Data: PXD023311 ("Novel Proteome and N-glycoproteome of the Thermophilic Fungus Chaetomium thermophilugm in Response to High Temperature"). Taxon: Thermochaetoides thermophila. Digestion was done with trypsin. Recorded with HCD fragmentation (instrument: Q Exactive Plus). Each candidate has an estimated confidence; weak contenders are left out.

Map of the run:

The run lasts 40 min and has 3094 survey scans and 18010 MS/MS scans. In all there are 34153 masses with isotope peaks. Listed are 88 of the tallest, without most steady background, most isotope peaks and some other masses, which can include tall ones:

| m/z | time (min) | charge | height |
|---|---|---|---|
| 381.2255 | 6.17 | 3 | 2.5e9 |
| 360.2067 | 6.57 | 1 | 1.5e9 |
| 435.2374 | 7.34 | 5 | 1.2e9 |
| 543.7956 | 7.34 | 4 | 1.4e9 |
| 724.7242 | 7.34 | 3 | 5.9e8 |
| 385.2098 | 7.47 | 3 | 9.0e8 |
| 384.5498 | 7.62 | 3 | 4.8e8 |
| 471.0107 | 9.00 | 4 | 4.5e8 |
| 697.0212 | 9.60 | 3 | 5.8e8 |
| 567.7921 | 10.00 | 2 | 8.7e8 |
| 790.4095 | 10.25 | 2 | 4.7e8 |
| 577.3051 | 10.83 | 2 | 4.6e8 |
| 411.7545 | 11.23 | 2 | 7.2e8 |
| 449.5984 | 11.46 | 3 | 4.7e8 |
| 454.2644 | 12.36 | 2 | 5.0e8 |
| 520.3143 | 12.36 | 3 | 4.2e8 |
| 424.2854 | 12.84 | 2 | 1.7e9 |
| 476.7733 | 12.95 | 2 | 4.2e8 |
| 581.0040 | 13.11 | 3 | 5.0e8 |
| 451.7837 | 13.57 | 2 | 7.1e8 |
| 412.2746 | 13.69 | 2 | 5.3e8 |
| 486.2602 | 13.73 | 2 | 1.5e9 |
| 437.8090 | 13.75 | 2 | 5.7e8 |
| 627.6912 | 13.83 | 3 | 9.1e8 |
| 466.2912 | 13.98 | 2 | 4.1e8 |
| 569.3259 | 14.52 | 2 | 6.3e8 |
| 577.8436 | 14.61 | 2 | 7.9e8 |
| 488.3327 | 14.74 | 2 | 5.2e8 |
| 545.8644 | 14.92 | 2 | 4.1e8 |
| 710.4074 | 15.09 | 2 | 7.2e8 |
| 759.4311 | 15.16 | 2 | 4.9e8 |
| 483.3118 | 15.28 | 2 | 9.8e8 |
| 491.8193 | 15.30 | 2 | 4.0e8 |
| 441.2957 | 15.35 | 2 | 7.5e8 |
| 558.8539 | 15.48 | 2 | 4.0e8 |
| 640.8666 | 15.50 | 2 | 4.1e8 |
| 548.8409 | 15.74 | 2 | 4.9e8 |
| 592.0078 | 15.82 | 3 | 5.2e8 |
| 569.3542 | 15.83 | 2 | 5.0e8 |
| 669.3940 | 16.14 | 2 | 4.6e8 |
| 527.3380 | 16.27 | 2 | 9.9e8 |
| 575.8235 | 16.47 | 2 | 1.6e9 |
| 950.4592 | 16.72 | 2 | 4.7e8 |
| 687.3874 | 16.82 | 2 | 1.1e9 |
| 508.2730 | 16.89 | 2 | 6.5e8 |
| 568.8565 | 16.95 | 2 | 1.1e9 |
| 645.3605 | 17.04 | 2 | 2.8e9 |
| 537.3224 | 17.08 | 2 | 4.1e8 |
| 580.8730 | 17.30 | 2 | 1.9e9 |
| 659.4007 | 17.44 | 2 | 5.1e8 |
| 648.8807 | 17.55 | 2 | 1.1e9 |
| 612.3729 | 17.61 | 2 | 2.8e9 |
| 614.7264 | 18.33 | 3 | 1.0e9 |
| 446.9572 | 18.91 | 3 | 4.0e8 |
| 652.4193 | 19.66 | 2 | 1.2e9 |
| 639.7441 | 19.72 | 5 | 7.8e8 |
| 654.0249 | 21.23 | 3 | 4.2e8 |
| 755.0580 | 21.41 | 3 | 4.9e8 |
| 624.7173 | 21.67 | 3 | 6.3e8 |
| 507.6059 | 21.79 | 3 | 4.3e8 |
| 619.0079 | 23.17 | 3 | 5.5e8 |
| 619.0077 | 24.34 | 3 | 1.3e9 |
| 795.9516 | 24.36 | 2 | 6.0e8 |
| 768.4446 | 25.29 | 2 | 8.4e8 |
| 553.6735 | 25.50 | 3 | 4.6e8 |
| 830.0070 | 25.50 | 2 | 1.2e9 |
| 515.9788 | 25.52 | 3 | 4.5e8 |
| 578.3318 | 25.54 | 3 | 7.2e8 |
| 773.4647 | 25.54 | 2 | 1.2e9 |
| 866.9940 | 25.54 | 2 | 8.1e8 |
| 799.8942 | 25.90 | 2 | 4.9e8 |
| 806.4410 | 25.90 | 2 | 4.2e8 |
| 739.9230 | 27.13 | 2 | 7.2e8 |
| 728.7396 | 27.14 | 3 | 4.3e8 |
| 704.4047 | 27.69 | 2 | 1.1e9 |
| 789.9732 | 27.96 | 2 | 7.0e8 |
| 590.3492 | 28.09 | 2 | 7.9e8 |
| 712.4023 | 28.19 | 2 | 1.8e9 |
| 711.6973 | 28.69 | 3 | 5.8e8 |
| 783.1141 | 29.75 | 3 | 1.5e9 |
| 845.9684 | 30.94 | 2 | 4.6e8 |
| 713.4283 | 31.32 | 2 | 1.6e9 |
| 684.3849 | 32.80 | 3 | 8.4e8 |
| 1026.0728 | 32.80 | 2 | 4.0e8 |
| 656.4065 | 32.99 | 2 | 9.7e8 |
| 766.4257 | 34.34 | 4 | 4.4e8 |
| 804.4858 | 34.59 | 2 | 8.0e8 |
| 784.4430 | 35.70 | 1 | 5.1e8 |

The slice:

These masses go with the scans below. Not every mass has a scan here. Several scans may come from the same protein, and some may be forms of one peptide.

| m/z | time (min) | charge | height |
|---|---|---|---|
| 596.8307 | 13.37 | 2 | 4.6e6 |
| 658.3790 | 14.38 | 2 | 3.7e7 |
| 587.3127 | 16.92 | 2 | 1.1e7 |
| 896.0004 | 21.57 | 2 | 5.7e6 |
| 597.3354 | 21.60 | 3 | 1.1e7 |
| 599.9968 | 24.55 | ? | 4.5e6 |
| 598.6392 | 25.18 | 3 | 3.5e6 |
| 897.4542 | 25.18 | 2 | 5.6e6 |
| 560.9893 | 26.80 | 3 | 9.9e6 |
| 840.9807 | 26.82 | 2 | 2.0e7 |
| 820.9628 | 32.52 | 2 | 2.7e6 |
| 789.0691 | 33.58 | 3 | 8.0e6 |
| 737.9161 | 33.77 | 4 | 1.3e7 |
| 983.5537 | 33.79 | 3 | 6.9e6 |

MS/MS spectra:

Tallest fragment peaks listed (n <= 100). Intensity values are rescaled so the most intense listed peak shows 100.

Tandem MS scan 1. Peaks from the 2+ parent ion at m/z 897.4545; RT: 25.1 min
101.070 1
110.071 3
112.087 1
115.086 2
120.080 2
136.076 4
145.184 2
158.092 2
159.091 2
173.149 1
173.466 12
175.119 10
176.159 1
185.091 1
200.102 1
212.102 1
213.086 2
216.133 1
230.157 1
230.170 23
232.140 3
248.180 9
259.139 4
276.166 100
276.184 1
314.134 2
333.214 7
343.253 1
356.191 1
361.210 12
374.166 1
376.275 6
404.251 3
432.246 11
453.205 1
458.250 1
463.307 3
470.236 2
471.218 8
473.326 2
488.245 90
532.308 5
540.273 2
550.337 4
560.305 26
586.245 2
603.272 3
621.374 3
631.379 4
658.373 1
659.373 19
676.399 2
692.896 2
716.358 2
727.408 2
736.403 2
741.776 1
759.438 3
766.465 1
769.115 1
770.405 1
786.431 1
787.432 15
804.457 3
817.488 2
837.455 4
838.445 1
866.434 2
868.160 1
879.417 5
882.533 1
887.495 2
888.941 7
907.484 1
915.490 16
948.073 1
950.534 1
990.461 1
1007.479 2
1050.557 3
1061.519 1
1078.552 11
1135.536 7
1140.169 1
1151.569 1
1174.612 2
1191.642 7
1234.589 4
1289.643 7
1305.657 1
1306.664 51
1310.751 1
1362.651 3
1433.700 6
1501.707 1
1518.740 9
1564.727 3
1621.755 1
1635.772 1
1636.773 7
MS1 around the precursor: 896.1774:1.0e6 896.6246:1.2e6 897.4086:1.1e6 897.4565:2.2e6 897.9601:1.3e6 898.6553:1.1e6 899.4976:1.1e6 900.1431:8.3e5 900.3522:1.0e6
Candidate: [TMT6plex]-MAQVQQYLDPDTR - 99%
Marked peaks:
101.07  Q immonium
112.09  R-NH3 immonium
136.08  Y immonium
158.09  y1-NH3
175.12  y1
185.09  internal DP-CO
200.10  internal AQ
213.09  internal DP
230.17  cleaved tag
259.14  y2-NH3
276.17  y2
314.13  internal PDT
333.21  a1
356.19  internal QVQ
361.21  b1
374.17  y3-NH3
404.25  a2
432.25  b2
470.24  y4-H2O
471.22  y4-NH3
488.25  y4
532.31  a3
560.31  b3
586.25  y5-NH3
603.27  y5
631.38  a4
659.37  b4
716.36  y6
759.44  a5
770.41  b5-NH3
787.43  b5
879.42  y7
887.50  a6
888.94  precursor-NH3(2+)
915.49  b6
1007.48  y8
1050.56  a7
1061.52  b7-NH3
1078.55  b7
1135.54  y9
1174.61  b8-NH3
1191.64  b8
1289.64  b9-NH3
1306.66  b9
1362.65  y11
1433.70  y12
1501.71  b11-NH3
1518.74  b11

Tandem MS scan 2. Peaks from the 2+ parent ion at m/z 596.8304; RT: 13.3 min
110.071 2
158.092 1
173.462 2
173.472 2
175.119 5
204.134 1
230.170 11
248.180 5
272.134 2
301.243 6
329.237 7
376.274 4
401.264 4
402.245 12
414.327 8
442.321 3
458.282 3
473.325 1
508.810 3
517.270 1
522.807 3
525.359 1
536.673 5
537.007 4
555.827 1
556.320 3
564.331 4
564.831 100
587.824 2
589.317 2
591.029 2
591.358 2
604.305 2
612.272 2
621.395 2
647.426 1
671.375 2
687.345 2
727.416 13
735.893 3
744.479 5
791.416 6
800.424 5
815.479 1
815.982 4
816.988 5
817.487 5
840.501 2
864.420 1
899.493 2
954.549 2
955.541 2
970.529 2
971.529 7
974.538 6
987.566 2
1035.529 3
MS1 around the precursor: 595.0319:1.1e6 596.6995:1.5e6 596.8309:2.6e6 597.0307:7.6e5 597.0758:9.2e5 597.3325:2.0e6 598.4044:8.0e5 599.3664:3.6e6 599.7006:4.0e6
Candidate: [TMT6plex]-VIM[Oxidation]SDINR - 99%
Marked peaks:
158.09  y1-NH3
175.12  y1
230.17  cleaved tag
272.13  y2-NH3
301.24  a1
329.24  b1
402.25  y3
414.33  a2
442.32  b2
517.27  y4
525.36  b3-CH4SO
564.83  precursor-CH4SO(2+)
587.82  precursor-H2O(2+)
604.31  y5
687.35  y6-CH4SO
727.42  b5-CH4SO
791.42  b5
800.42  y7-CH4SO
840.50  b6-CH4SO
864.42  y7
954.55  b7-CH4SO

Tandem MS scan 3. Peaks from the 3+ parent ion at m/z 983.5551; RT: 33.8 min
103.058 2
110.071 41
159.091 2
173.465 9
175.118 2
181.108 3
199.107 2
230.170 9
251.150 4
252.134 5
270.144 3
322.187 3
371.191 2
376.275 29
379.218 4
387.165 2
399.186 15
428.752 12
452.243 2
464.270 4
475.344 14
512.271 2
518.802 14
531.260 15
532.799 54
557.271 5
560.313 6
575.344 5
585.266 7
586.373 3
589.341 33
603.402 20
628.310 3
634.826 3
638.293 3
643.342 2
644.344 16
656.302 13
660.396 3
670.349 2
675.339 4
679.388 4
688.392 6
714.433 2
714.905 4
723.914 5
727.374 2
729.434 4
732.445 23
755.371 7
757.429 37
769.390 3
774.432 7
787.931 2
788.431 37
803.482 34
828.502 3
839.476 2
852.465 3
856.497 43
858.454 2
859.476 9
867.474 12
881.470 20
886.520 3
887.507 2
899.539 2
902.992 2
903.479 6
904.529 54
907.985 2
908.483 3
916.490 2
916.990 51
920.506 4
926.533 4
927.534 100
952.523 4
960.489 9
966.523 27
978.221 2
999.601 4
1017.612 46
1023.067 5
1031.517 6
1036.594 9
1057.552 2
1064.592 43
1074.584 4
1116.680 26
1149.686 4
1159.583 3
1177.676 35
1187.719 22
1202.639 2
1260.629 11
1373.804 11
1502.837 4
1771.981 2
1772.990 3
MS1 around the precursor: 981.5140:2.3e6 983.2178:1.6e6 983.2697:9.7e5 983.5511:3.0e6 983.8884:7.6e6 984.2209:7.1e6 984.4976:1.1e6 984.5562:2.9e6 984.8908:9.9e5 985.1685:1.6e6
Candidate: [TMT6plex]-EGDLIVAHLPTAEWAVLTAEQVK[TMT6plex] - 99%
Marked peaks:
110.07  H immonium
159.09  W immonium
199.11  internal PT
230.17  cleaved tag
251.15  internal HL
252.13  internal PTA-H2O
270.14  internal PTA
322.19  internal AHL
376.28  y1
387.17  internal AEW
399.19  internal PTAE
475.34  y2
531.26  b3
532.80  b8(2+)
585.27  internal PTAEW
586.37  y3-NH3
589.34  b9(2+)
603.40  y3
644.34  b4
656.30  internal PTAEWA
679.39  b11-H2O(2+)
688.39  b11(2+)
714.43  y4-H2O
714.91  b12-H2O(2+)
723.91  b12(2+)
729.43  a5
732.45  y4
757.43  b5
788.43  b13(2+)
803.48  y5
828.50  a6
856.50  b6
881.47  b14(2+)
886.52  y6-H2O
887.51  y6-NH3
899.54  a7
904.53  y6
907.99  b15-H2O(2+)
908.48  b15-H2O(2+) isotope
916.99  b15(2+)
927.53  b7
966.52  b16(2+)
999.60  y7-H2O
1017.61  y7
1023.07  b17(2+)
1036.59  a8
1064.59  b8
1116.68  y8
1149.69  a9
1177.68  b9
1187.72  y9
1373.80  y10
1502.84  y11
1771.98  y14
1772.99  y14 isotope

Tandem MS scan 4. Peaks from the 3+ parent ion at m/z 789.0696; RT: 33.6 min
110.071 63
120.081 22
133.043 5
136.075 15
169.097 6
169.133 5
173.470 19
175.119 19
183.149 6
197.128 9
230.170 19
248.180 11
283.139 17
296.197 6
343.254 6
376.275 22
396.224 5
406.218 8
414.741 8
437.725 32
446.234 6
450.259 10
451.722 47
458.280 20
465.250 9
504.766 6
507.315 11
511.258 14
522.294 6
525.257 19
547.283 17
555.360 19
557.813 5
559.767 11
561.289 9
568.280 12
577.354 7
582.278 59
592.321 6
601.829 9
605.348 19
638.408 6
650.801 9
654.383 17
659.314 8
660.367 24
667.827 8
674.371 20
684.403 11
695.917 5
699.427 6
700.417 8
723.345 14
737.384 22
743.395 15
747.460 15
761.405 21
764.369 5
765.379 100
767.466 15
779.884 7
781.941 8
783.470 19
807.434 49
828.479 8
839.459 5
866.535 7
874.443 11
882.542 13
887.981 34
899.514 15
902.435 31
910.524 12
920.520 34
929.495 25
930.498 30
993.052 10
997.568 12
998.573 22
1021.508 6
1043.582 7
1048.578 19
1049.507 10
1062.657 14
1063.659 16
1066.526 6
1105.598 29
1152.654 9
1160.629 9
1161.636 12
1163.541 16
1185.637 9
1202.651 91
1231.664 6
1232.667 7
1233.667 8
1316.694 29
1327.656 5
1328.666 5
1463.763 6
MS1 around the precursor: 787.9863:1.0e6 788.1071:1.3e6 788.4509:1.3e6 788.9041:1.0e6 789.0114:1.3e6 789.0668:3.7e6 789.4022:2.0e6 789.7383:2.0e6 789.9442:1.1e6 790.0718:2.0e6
Candidate: [TMT6plex]-LDFC[Carbamidomethyl]HFNPGQLFLTAAER - 99%
Marked peaks:
110.07  H immonium
120.08  F immonium
133.04  C(cam) immonium
175.12  y1
230.17  cleaved tag
283.14  internal PGQ
343.25  b1
396.22  internal PGQL
446.23  y4
451.72  b5(2+)
458.28  b2
525.26  b6(2+)
547.28  y5
577.35  a3
582.28  b7(2+)
601.83  y11(2+)
605.35  b3
650.80  b9-NH3(2+)
659.31  b9(2+)
660.37  y6
723.35  b10(2+)
737.38  a4
765.38  b4
779.88  b11(2+)
807.43  y7
874.44  a5
902.44  b5
920.52  y8
1021.51  a6
1048.58  y9
1049.51  b6
1105.60  y10
1163.54  b7
1202.65  y11
1316.69  y12
1463.76  y13

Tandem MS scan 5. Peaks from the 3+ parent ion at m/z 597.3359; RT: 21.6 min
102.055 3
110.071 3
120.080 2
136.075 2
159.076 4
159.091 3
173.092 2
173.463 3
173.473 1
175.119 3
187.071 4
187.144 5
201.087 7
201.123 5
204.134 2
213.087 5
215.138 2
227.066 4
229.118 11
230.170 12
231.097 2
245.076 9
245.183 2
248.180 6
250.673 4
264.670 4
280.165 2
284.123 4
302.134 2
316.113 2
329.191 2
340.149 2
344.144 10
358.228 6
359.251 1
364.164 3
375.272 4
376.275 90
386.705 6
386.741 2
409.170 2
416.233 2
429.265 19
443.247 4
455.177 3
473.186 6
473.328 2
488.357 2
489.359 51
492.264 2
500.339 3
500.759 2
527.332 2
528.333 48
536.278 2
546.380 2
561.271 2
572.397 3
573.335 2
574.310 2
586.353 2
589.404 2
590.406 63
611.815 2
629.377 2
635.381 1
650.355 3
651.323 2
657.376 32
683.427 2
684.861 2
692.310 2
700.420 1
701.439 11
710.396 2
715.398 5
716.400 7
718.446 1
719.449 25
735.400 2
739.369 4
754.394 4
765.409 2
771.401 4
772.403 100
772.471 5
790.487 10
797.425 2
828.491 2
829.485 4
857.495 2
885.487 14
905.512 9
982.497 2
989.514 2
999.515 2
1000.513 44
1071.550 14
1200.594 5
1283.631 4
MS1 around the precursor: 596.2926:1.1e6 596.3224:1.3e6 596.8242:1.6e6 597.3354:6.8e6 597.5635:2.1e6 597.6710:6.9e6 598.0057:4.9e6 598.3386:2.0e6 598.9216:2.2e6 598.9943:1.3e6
Candidate: [TMT6plex]-QAVEDLDAETIK[TMT6plex] - 99%
Marked peaks:
102.06  E immonium
159.08  internal DA-CO
173.09  internal AE-CO
187.07  internal DA
187.14  internal TI-CO
201.09  internal AE
201.12  internal VE-CO
213.09  internal ET-H2O
215.14  internal TI
227.07  internal ED-H2O
229.12  internal VE
230.17  cleaved tag
231.10  internal ET
245.08  internal ED
245.18  y2(2+)
284.12  internal AET-H2O
302.13  internal AET
316.11  internal DAE
344.14  internal VED
358.23  b1
359.25  y1-NH3
376.28  y1
386.74  y5-H2O(2+)
429.27  b2
473.19  internal EDLD
489.36  y2
500.34  a3
528.33  b3
572.40  y3-H2O
590.41  y3
629.38  a4
657.38  b4
701.44  y4-H2O
719.45  y4
754.39  b5-H2O
772.40  b5
772.47  y5-H2O
790.49  y5
857.50  a6
885.49  b6
905.51  y6
982.50  b7-H2O
1000.51  b7
1071.55  b8
1200.59  b9
1283.63  b10-H2O

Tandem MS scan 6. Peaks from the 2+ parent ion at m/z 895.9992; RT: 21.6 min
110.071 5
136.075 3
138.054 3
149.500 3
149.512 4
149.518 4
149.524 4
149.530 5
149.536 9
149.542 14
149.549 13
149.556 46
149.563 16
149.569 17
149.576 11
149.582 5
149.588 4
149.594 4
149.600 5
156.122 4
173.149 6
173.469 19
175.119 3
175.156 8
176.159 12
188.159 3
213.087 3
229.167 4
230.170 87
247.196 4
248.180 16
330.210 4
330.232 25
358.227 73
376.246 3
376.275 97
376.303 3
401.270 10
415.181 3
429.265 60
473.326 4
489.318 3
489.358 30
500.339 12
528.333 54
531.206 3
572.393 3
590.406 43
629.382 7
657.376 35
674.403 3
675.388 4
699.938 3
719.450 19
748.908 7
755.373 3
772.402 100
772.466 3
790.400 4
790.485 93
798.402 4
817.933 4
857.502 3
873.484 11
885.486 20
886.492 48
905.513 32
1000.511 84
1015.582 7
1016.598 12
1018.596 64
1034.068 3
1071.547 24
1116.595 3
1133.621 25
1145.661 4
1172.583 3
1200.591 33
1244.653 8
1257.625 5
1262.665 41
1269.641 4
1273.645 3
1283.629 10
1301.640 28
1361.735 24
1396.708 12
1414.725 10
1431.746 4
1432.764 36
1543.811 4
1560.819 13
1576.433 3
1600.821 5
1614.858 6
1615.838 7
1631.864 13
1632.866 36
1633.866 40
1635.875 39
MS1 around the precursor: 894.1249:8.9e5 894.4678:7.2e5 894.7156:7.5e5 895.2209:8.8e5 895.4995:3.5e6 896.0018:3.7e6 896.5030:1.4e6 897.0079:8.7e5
Candidate: [TMT6plex]-QAVEDLDAETIK[TMT6plex] isolated at M+1 - 99%
Marked peaks:
230.17  cleaved tag
330.23  a1
358.23  b1
376.28  y1
401.27  a2
415.18  internal AVED
429.27  b2
489.36  y2
500.34  a3
528.33  b3
572.39  y3-H2O
590.41  y3
629.38  a4
657.38  b4
719.45  y4
755.37  b5-NH3
772.40  b5
790.49  y5
885.49  b6
886.49  precursor-H2O(2+)
905.51  y6
1000.51  b7
1018.60  y7
1071.55  b8
1116.60  y8-NH3
1133.62  y8
1200.59  b9
1244.65  y9-H2O
1262.67  y9
1273.65  a10
1283.63  b10-H2O
1301.64  b10
1361.74  y10
1396.71  b11-H2O
1414.73  b11
1432.76  y11

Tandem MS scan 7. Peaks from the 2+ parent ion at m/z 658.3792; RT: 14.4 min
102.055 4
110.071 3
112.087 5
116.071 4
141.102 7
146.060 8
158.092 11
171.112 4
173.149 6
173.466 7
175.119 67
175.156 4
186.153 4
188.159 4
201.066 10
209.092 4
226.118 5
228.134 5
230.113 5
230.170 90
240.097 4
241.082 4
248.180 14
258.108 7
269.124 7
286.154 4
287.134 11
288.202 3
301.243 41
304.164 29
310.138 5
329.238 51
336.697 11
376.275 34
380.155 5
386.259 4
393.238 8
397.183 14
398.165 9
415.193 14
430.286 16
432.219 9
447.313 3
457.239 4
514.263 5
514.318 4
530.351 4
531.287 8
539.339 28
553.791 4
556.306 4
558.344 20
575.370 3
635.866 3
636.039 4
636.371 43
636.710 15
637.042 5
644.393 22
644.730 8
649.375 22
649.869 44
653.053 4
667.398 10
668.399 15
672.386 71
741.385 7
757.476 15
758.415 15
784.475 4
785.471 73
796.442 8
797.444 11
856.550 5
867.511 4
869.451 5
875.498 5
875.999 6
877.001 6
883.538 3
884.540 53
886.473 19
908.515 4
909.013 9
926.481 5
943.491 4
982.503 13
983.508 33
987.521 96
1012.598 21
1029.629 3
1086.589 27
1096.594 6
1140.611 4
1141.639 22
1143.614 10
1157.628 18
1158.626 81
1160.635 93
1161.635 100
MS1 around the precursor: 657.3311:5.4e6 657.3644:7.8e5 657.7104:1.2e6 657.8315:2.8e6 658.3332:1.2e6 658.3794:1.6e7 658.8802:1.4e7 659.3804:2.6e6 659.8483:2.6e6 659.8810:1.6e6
Candidate: [TMT6plex]-VTQNLVQER - 99%
Marked peaks:
102.06  E immonium
112.09  R-NH3 immonium
158.09  y1-NH3
175.12  y1
228.13  internal NL
230.11  internal TQ
230.17  cleaved tag
240.10  internal QE-H2O
258.11  internal QE
286.15  y2-H2O
287.13  y2-NH3
301.24  a1
304.16  y2
329.24  b1
415.19  y3-NH3
430.29  b2
432.22  y3
457.24  internal TQNL
514.26  y4-NH3
530.35  a3
531.29  y4
558.34  b3
644.39  a4
649.38  precursor-H2O(2+)
649.87  precursor-NH3(2+)
672.39  b4
741.39  y6-NH3
757.48  a5
758.42  y6
785.47  b5
867.51  b6-NH3
869.45  y7-NH3
884.54  b6
886.47  y7
987.52  y8
1012.60  b7
1141.64  b8

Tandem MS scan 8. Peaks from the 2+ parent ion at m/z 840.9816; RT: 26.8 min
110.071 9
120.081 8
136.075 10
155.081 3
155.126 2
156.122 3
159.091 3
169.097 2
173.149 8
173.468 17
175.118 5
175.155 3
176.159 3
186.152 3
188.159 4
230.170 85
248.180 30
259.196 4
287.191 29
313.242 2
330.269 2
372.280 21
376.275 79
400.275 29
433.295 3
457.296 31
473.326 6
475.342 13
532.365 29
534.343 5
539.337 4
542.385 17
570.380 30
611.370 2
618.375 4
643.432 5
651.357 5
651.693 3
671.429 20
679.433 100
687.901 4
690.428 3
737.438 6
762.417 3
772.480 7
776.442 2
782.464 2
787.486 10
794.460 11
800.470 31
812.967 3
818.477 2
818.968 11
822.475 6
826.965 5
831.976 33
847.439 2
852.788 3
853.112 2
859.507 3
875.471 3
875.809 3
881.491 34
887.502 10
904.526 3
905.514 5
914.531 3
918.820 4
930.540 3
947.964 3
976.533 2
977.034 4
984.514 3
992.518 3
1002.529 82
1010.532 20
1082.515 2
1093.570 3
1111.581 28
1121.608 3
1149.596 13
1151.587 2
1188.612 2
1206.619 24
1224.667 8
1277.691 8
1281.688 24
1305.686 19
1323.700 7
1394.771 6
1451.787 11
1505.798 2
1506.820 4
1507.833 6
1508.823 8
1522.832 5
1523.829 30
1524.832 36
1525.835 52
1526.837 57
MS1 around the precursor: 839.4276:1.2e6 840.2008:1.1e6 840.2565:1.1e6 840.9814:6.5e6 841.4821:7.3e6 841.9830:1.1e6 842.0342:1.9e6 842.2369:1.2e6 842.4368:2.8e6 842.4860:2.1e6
Candidate: [TMT6plex]-GLGLTESDFGVK[TMT6plex] - 99%
Marked peaks:
120.08  F immonium
230.17  cleaved tag
259.20  a1
287.19  b1
372.28  a2
376.28  y1
400.28  b2
457.30  b3
475.34  y2
532.37  y3
542.39  a4
570.38  b4
643.43  a5
671.43  b5
679.43  y4
772.48  a6
776.44  y5-H2O
782.46  b6-H2O
794.46  y5
800.47  b6
831.98  precursor-H2O(2+)
859.51  a7
881.49  y6
887.50  b7
984.51  b8-H2O
992.52  y7-H2O
1002.53  b8
1010.53  y7
1093.57  y8-H2O
1111.58  y8
1121.61  a9
1149.60  b9
1188.61  b10-H2O
1206.62  b10
1224.67  y9
1277.69  a11
1281.69  y10
1305.69  b11
1394.77  y11

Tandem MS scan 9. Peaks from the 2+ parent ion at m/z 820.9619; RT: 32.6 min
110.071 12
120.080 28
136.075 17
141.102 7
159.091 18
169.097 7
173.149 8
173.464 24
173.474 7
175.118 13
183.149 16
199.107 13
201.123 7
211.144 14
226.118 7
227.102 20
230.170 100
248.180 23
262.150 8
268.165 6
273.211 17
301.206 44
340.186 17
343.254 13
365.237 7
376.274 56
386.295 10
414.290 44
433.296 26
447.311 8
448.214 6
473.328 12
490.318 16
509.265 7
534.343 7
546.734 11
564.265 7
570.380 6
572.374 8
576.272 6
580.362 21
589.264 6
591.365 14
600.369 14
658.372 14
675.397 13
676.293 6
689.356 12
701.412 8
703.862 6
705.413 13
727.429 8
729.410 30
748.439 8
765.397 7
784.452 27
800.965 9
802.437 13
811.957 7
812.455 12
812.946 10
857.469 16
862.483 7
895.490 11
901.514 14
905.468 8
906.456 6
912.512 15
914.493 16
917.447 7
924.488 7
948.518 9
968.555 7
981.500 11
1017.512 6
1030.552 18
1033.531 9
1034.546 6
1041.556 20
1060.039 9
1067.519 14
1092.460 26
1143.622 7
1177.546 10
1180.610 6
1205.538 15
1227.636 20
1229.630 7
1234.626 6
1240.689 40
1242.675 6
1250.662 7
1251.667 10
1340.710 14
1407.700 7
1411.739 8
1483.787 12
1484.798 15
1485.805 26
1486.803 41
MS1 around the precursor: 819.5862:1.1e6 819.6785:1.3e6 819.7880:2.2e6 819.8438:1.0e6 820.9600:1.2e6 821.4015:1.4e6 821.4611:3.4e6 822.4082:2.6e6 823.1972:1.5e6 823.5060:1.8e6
Candidate: [TMT6plex]-ALWEQGFFGK[TMT6plex] - 99%
Marked peaks:
120.08  F immonium
159.09  W immonium
230.17  cleaved tag
273.21  a1
301.21  b1
376.27  y1
386.30  a2
414.29  b2
433.30  y2
572.37  a3
580.36  y3
600.37  b3
701.41  a4
727.43  y4
729.41  b4
784.45  y5
811.96  precursor-H2O(2+)
812.46  precursor-NH3(2+)
857.47  b5
895.49  y6-NH3
912.51  y6
914.49  b6
1041.56  y7
1227.64  y8
1340.71  y9

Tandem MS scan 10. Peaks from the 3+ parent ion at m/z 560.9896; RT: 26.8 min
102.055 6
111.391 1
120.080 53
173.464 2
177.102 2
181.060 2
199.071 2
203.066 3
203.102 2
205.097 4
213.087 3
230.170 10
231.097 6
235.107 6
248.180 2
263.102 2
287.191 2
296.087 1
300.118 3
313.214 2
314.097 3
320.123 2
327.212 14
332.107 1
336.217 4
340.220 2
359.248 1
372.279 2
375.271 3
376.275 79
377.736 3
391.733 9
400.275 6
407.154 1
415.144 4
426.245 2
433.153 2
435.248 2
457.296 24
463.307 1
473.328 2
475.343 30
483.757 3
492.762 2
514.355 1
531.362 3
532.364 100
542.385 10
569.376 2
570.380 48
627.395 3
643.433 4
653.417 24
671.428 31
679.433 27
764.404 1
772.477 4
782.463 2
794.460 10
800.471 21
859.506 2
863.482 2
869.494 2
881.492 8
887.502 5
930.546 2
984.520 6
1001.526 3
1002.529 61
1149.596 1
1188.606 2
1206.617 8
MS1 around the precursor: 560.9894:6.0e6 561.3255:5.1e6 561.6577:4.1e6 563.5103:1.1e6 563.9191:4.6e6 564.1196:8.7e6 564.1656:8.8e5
The same neutral mass as scan 8, in a different charge state and at about the same time. Shared peaks include scan 8's b9, b10, y1, y2, y3, y4, y5 and y6.
Candidate: [TMT6plex]-GLGLTESDFGVK[TMT6plex] - 99%
Marked peaks:
102.06  E immonium
120.08  F immonium
177.10  internal FG-CO
203.07  internal SD
203.10  internal TE-CO
205.10  internal FG
213.09  internal TE-H2O
230.17  cleaved tag
231.10  internal TE
235.11  internal DF-CO
263.10  internal DF
287.19  b1
314.10  internal ESD-H2O
320.12  internal DFG
332.11  internal ESD
340.22  y4(2+)
359.25  y1-NH3
372.28  a2
376.28  y1
400.28  b2
407.15  internal SDFG
433.15  internal TESD
457.30  b3
475.34  y2
514.36  y3-H2O
532.36  y3
542.39  a4
570.38  b4
643.43  a5
653.42  b5-H2O
671.43  b5
679.43  y4
772.48  a6
782.46  b6-H2O
794.46  y5
800.47  b6
859.51  a7
863.48  y6-H2O
869.49  b7-H2O
881.49  y6
887.50  b7
984.52  b8-H2O
1002.53  b8
1149.60  b9
1188.61  b10-H2O
1206.62  b10

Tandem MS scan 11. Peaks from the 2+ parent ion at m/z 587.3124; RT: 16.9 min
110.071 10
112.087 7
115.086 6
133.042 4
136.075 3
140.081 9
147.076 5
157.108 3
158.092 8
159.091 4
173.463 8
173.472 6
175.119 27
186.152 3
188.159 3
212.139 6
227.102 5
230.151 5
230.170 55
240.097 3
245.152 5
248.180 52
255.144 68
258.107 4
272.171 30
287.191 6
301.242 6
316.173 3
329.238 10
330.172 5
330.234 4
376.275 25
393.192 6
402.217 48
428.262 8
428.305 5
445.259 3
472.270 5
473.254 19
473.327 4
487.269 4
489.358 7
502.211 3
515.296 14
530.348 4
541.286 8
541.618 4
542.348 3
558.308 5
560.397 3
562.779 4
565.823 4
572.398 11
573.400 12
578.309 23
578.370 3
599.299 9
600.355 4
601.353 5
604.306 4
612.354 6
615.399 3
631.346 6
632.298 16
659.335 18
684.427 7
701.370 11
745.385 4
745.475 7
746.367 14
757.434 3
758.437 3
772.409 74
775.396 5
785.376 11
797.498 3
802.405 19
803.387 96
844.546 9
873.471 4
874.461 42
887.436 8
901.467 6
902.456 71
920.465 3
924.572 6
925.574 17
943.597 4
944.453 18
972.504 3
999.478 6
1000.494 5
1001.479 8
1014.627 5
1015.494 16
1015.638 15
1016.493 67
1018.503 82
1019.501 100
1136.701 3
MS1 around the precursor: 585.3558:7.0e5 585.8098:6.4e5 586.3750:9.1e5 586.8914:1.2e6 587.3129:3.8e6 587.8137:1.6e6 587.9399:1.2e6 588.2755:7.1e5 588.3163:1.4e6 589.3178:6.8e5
Candidate: [TMT6plex]-GDAWSGVPR - 99%
Marked peaks:
112.09  R-NH3 immonium
157.11  y1-H2O
158.09  y1-NH3
159.09  W immonium
175.12  y1
230.17  cleaved tag
255.14  y2-NH3
272.17  y2
287.19  b1
402.22  b2
428.26  y4
445.26  a3
473.25  b3
515.30  y5
578.31  precursor-H2O(2+)
659.34  b4
701.37  y6
746.37  b5
772.41  y7
775.40  a6
785.38  b6-H2O
803.39  b6
874.46  a7
887.44  y8
902.46  b7
Further peaks fit a co-eluting peptide: [TMT6plex]-VVNAAIK[TMT6plex] (2+, m/z 586.89): y1 376.28, b2 428.31, y2 489.36, b3 542.35, y3 560.40, b5 684.43, y5 745.48, y6 844.55

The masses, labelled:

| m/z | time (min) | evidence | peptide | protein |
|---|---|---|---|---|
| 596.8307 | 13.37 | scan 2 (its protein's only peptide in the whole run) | [TMT6plex]-VIM[Oxidation]SDINR | COQ5 (rests on one peptide) |
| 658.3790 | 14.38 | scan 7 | [TMT6plex]-VTQNLVQER | Vacuolar protein sorting-associated protein 17 (G0S876) |
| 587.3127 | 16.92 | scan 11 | [TMT6plex]-GDAWSGVPR | Vacuolar protein sorting-associated protein 17 (G0S876) |
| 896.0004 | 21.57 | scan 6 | [TMT6plex]-QAVEDLDAETIK[TMT6plex] isolated at M+1 | BAR domain-containing protein (G0SH76) |
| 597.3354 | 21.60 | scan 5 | [TMT6plex]-QAVEDLDAETIK[TMT6plex] | BAR domain-containing protein (G0SH76) |
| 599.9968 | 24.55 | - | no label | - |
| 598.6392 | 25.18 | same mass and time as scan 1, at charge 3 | [TMT6plex]-MAQVQQYLDPDTR | BAR domain-containing protein (G0SH76) |
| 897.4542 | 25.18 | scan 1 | [TMT6plex]-MAQVQQYLDPDTR | BAR domain-containing protein (G0SH76) |
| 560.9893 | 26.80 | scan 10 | [TMT6plex]-GLGLTESDFGVK[TMT6plex] | Vacuolar protein sorting-associated protein 17 (G0S876) |
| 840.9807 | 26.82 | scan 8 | [TMT6plex]-GLGLTESDFGVK[TMT6plex] | Vacuolar protein sorting-associated protein 17 (G0S876) |
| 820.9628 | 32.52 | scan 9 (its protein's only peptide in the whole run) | [TMT6plex]-ALWEQGFFGK[TMT6plex] | tRNA-intron lyase (G0SHA1) (rests on one peptide) |
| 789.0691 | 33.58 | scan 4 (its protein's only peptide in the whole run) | [TMT6plex]-LDFC[Carbamidomethyl]HFNPGQLFLTAAER | F-box domain-containing protein (G0RYH8) (rests on one peptide) |
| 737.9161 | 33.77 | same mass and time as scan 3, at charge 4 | [TMT6plex]-EGDLIVAHLPTAEWAVLTAEQVK[TMT6plex] | Dehydrogenase FUB6 (G0SBA4) |
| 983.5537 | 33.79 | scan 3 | [TMT6plex]-EGDLIVAHLPTAEWAVLTAEQVK[TMT6plex] | Dehydrogenase FUB6 (G0SBA4) |

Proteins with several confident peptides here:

- Scans 1, 5 and 6: 2 peptides of BAR domain-containing protein (CTHT_0069000, G0SH76, Chaetomium thermophilum). These scans cover residues 93-104 and 221-233 of its 261 residues.
- Scans 7, 8, 10 and 11: 3 peptides of Vacuolar protein sorting-associated protein 17 (CTHT_0037840, G0S876, Chaetomium thermophilum). These scans cover residues 338-349, 471-479 and 553-561 of its 643 residues.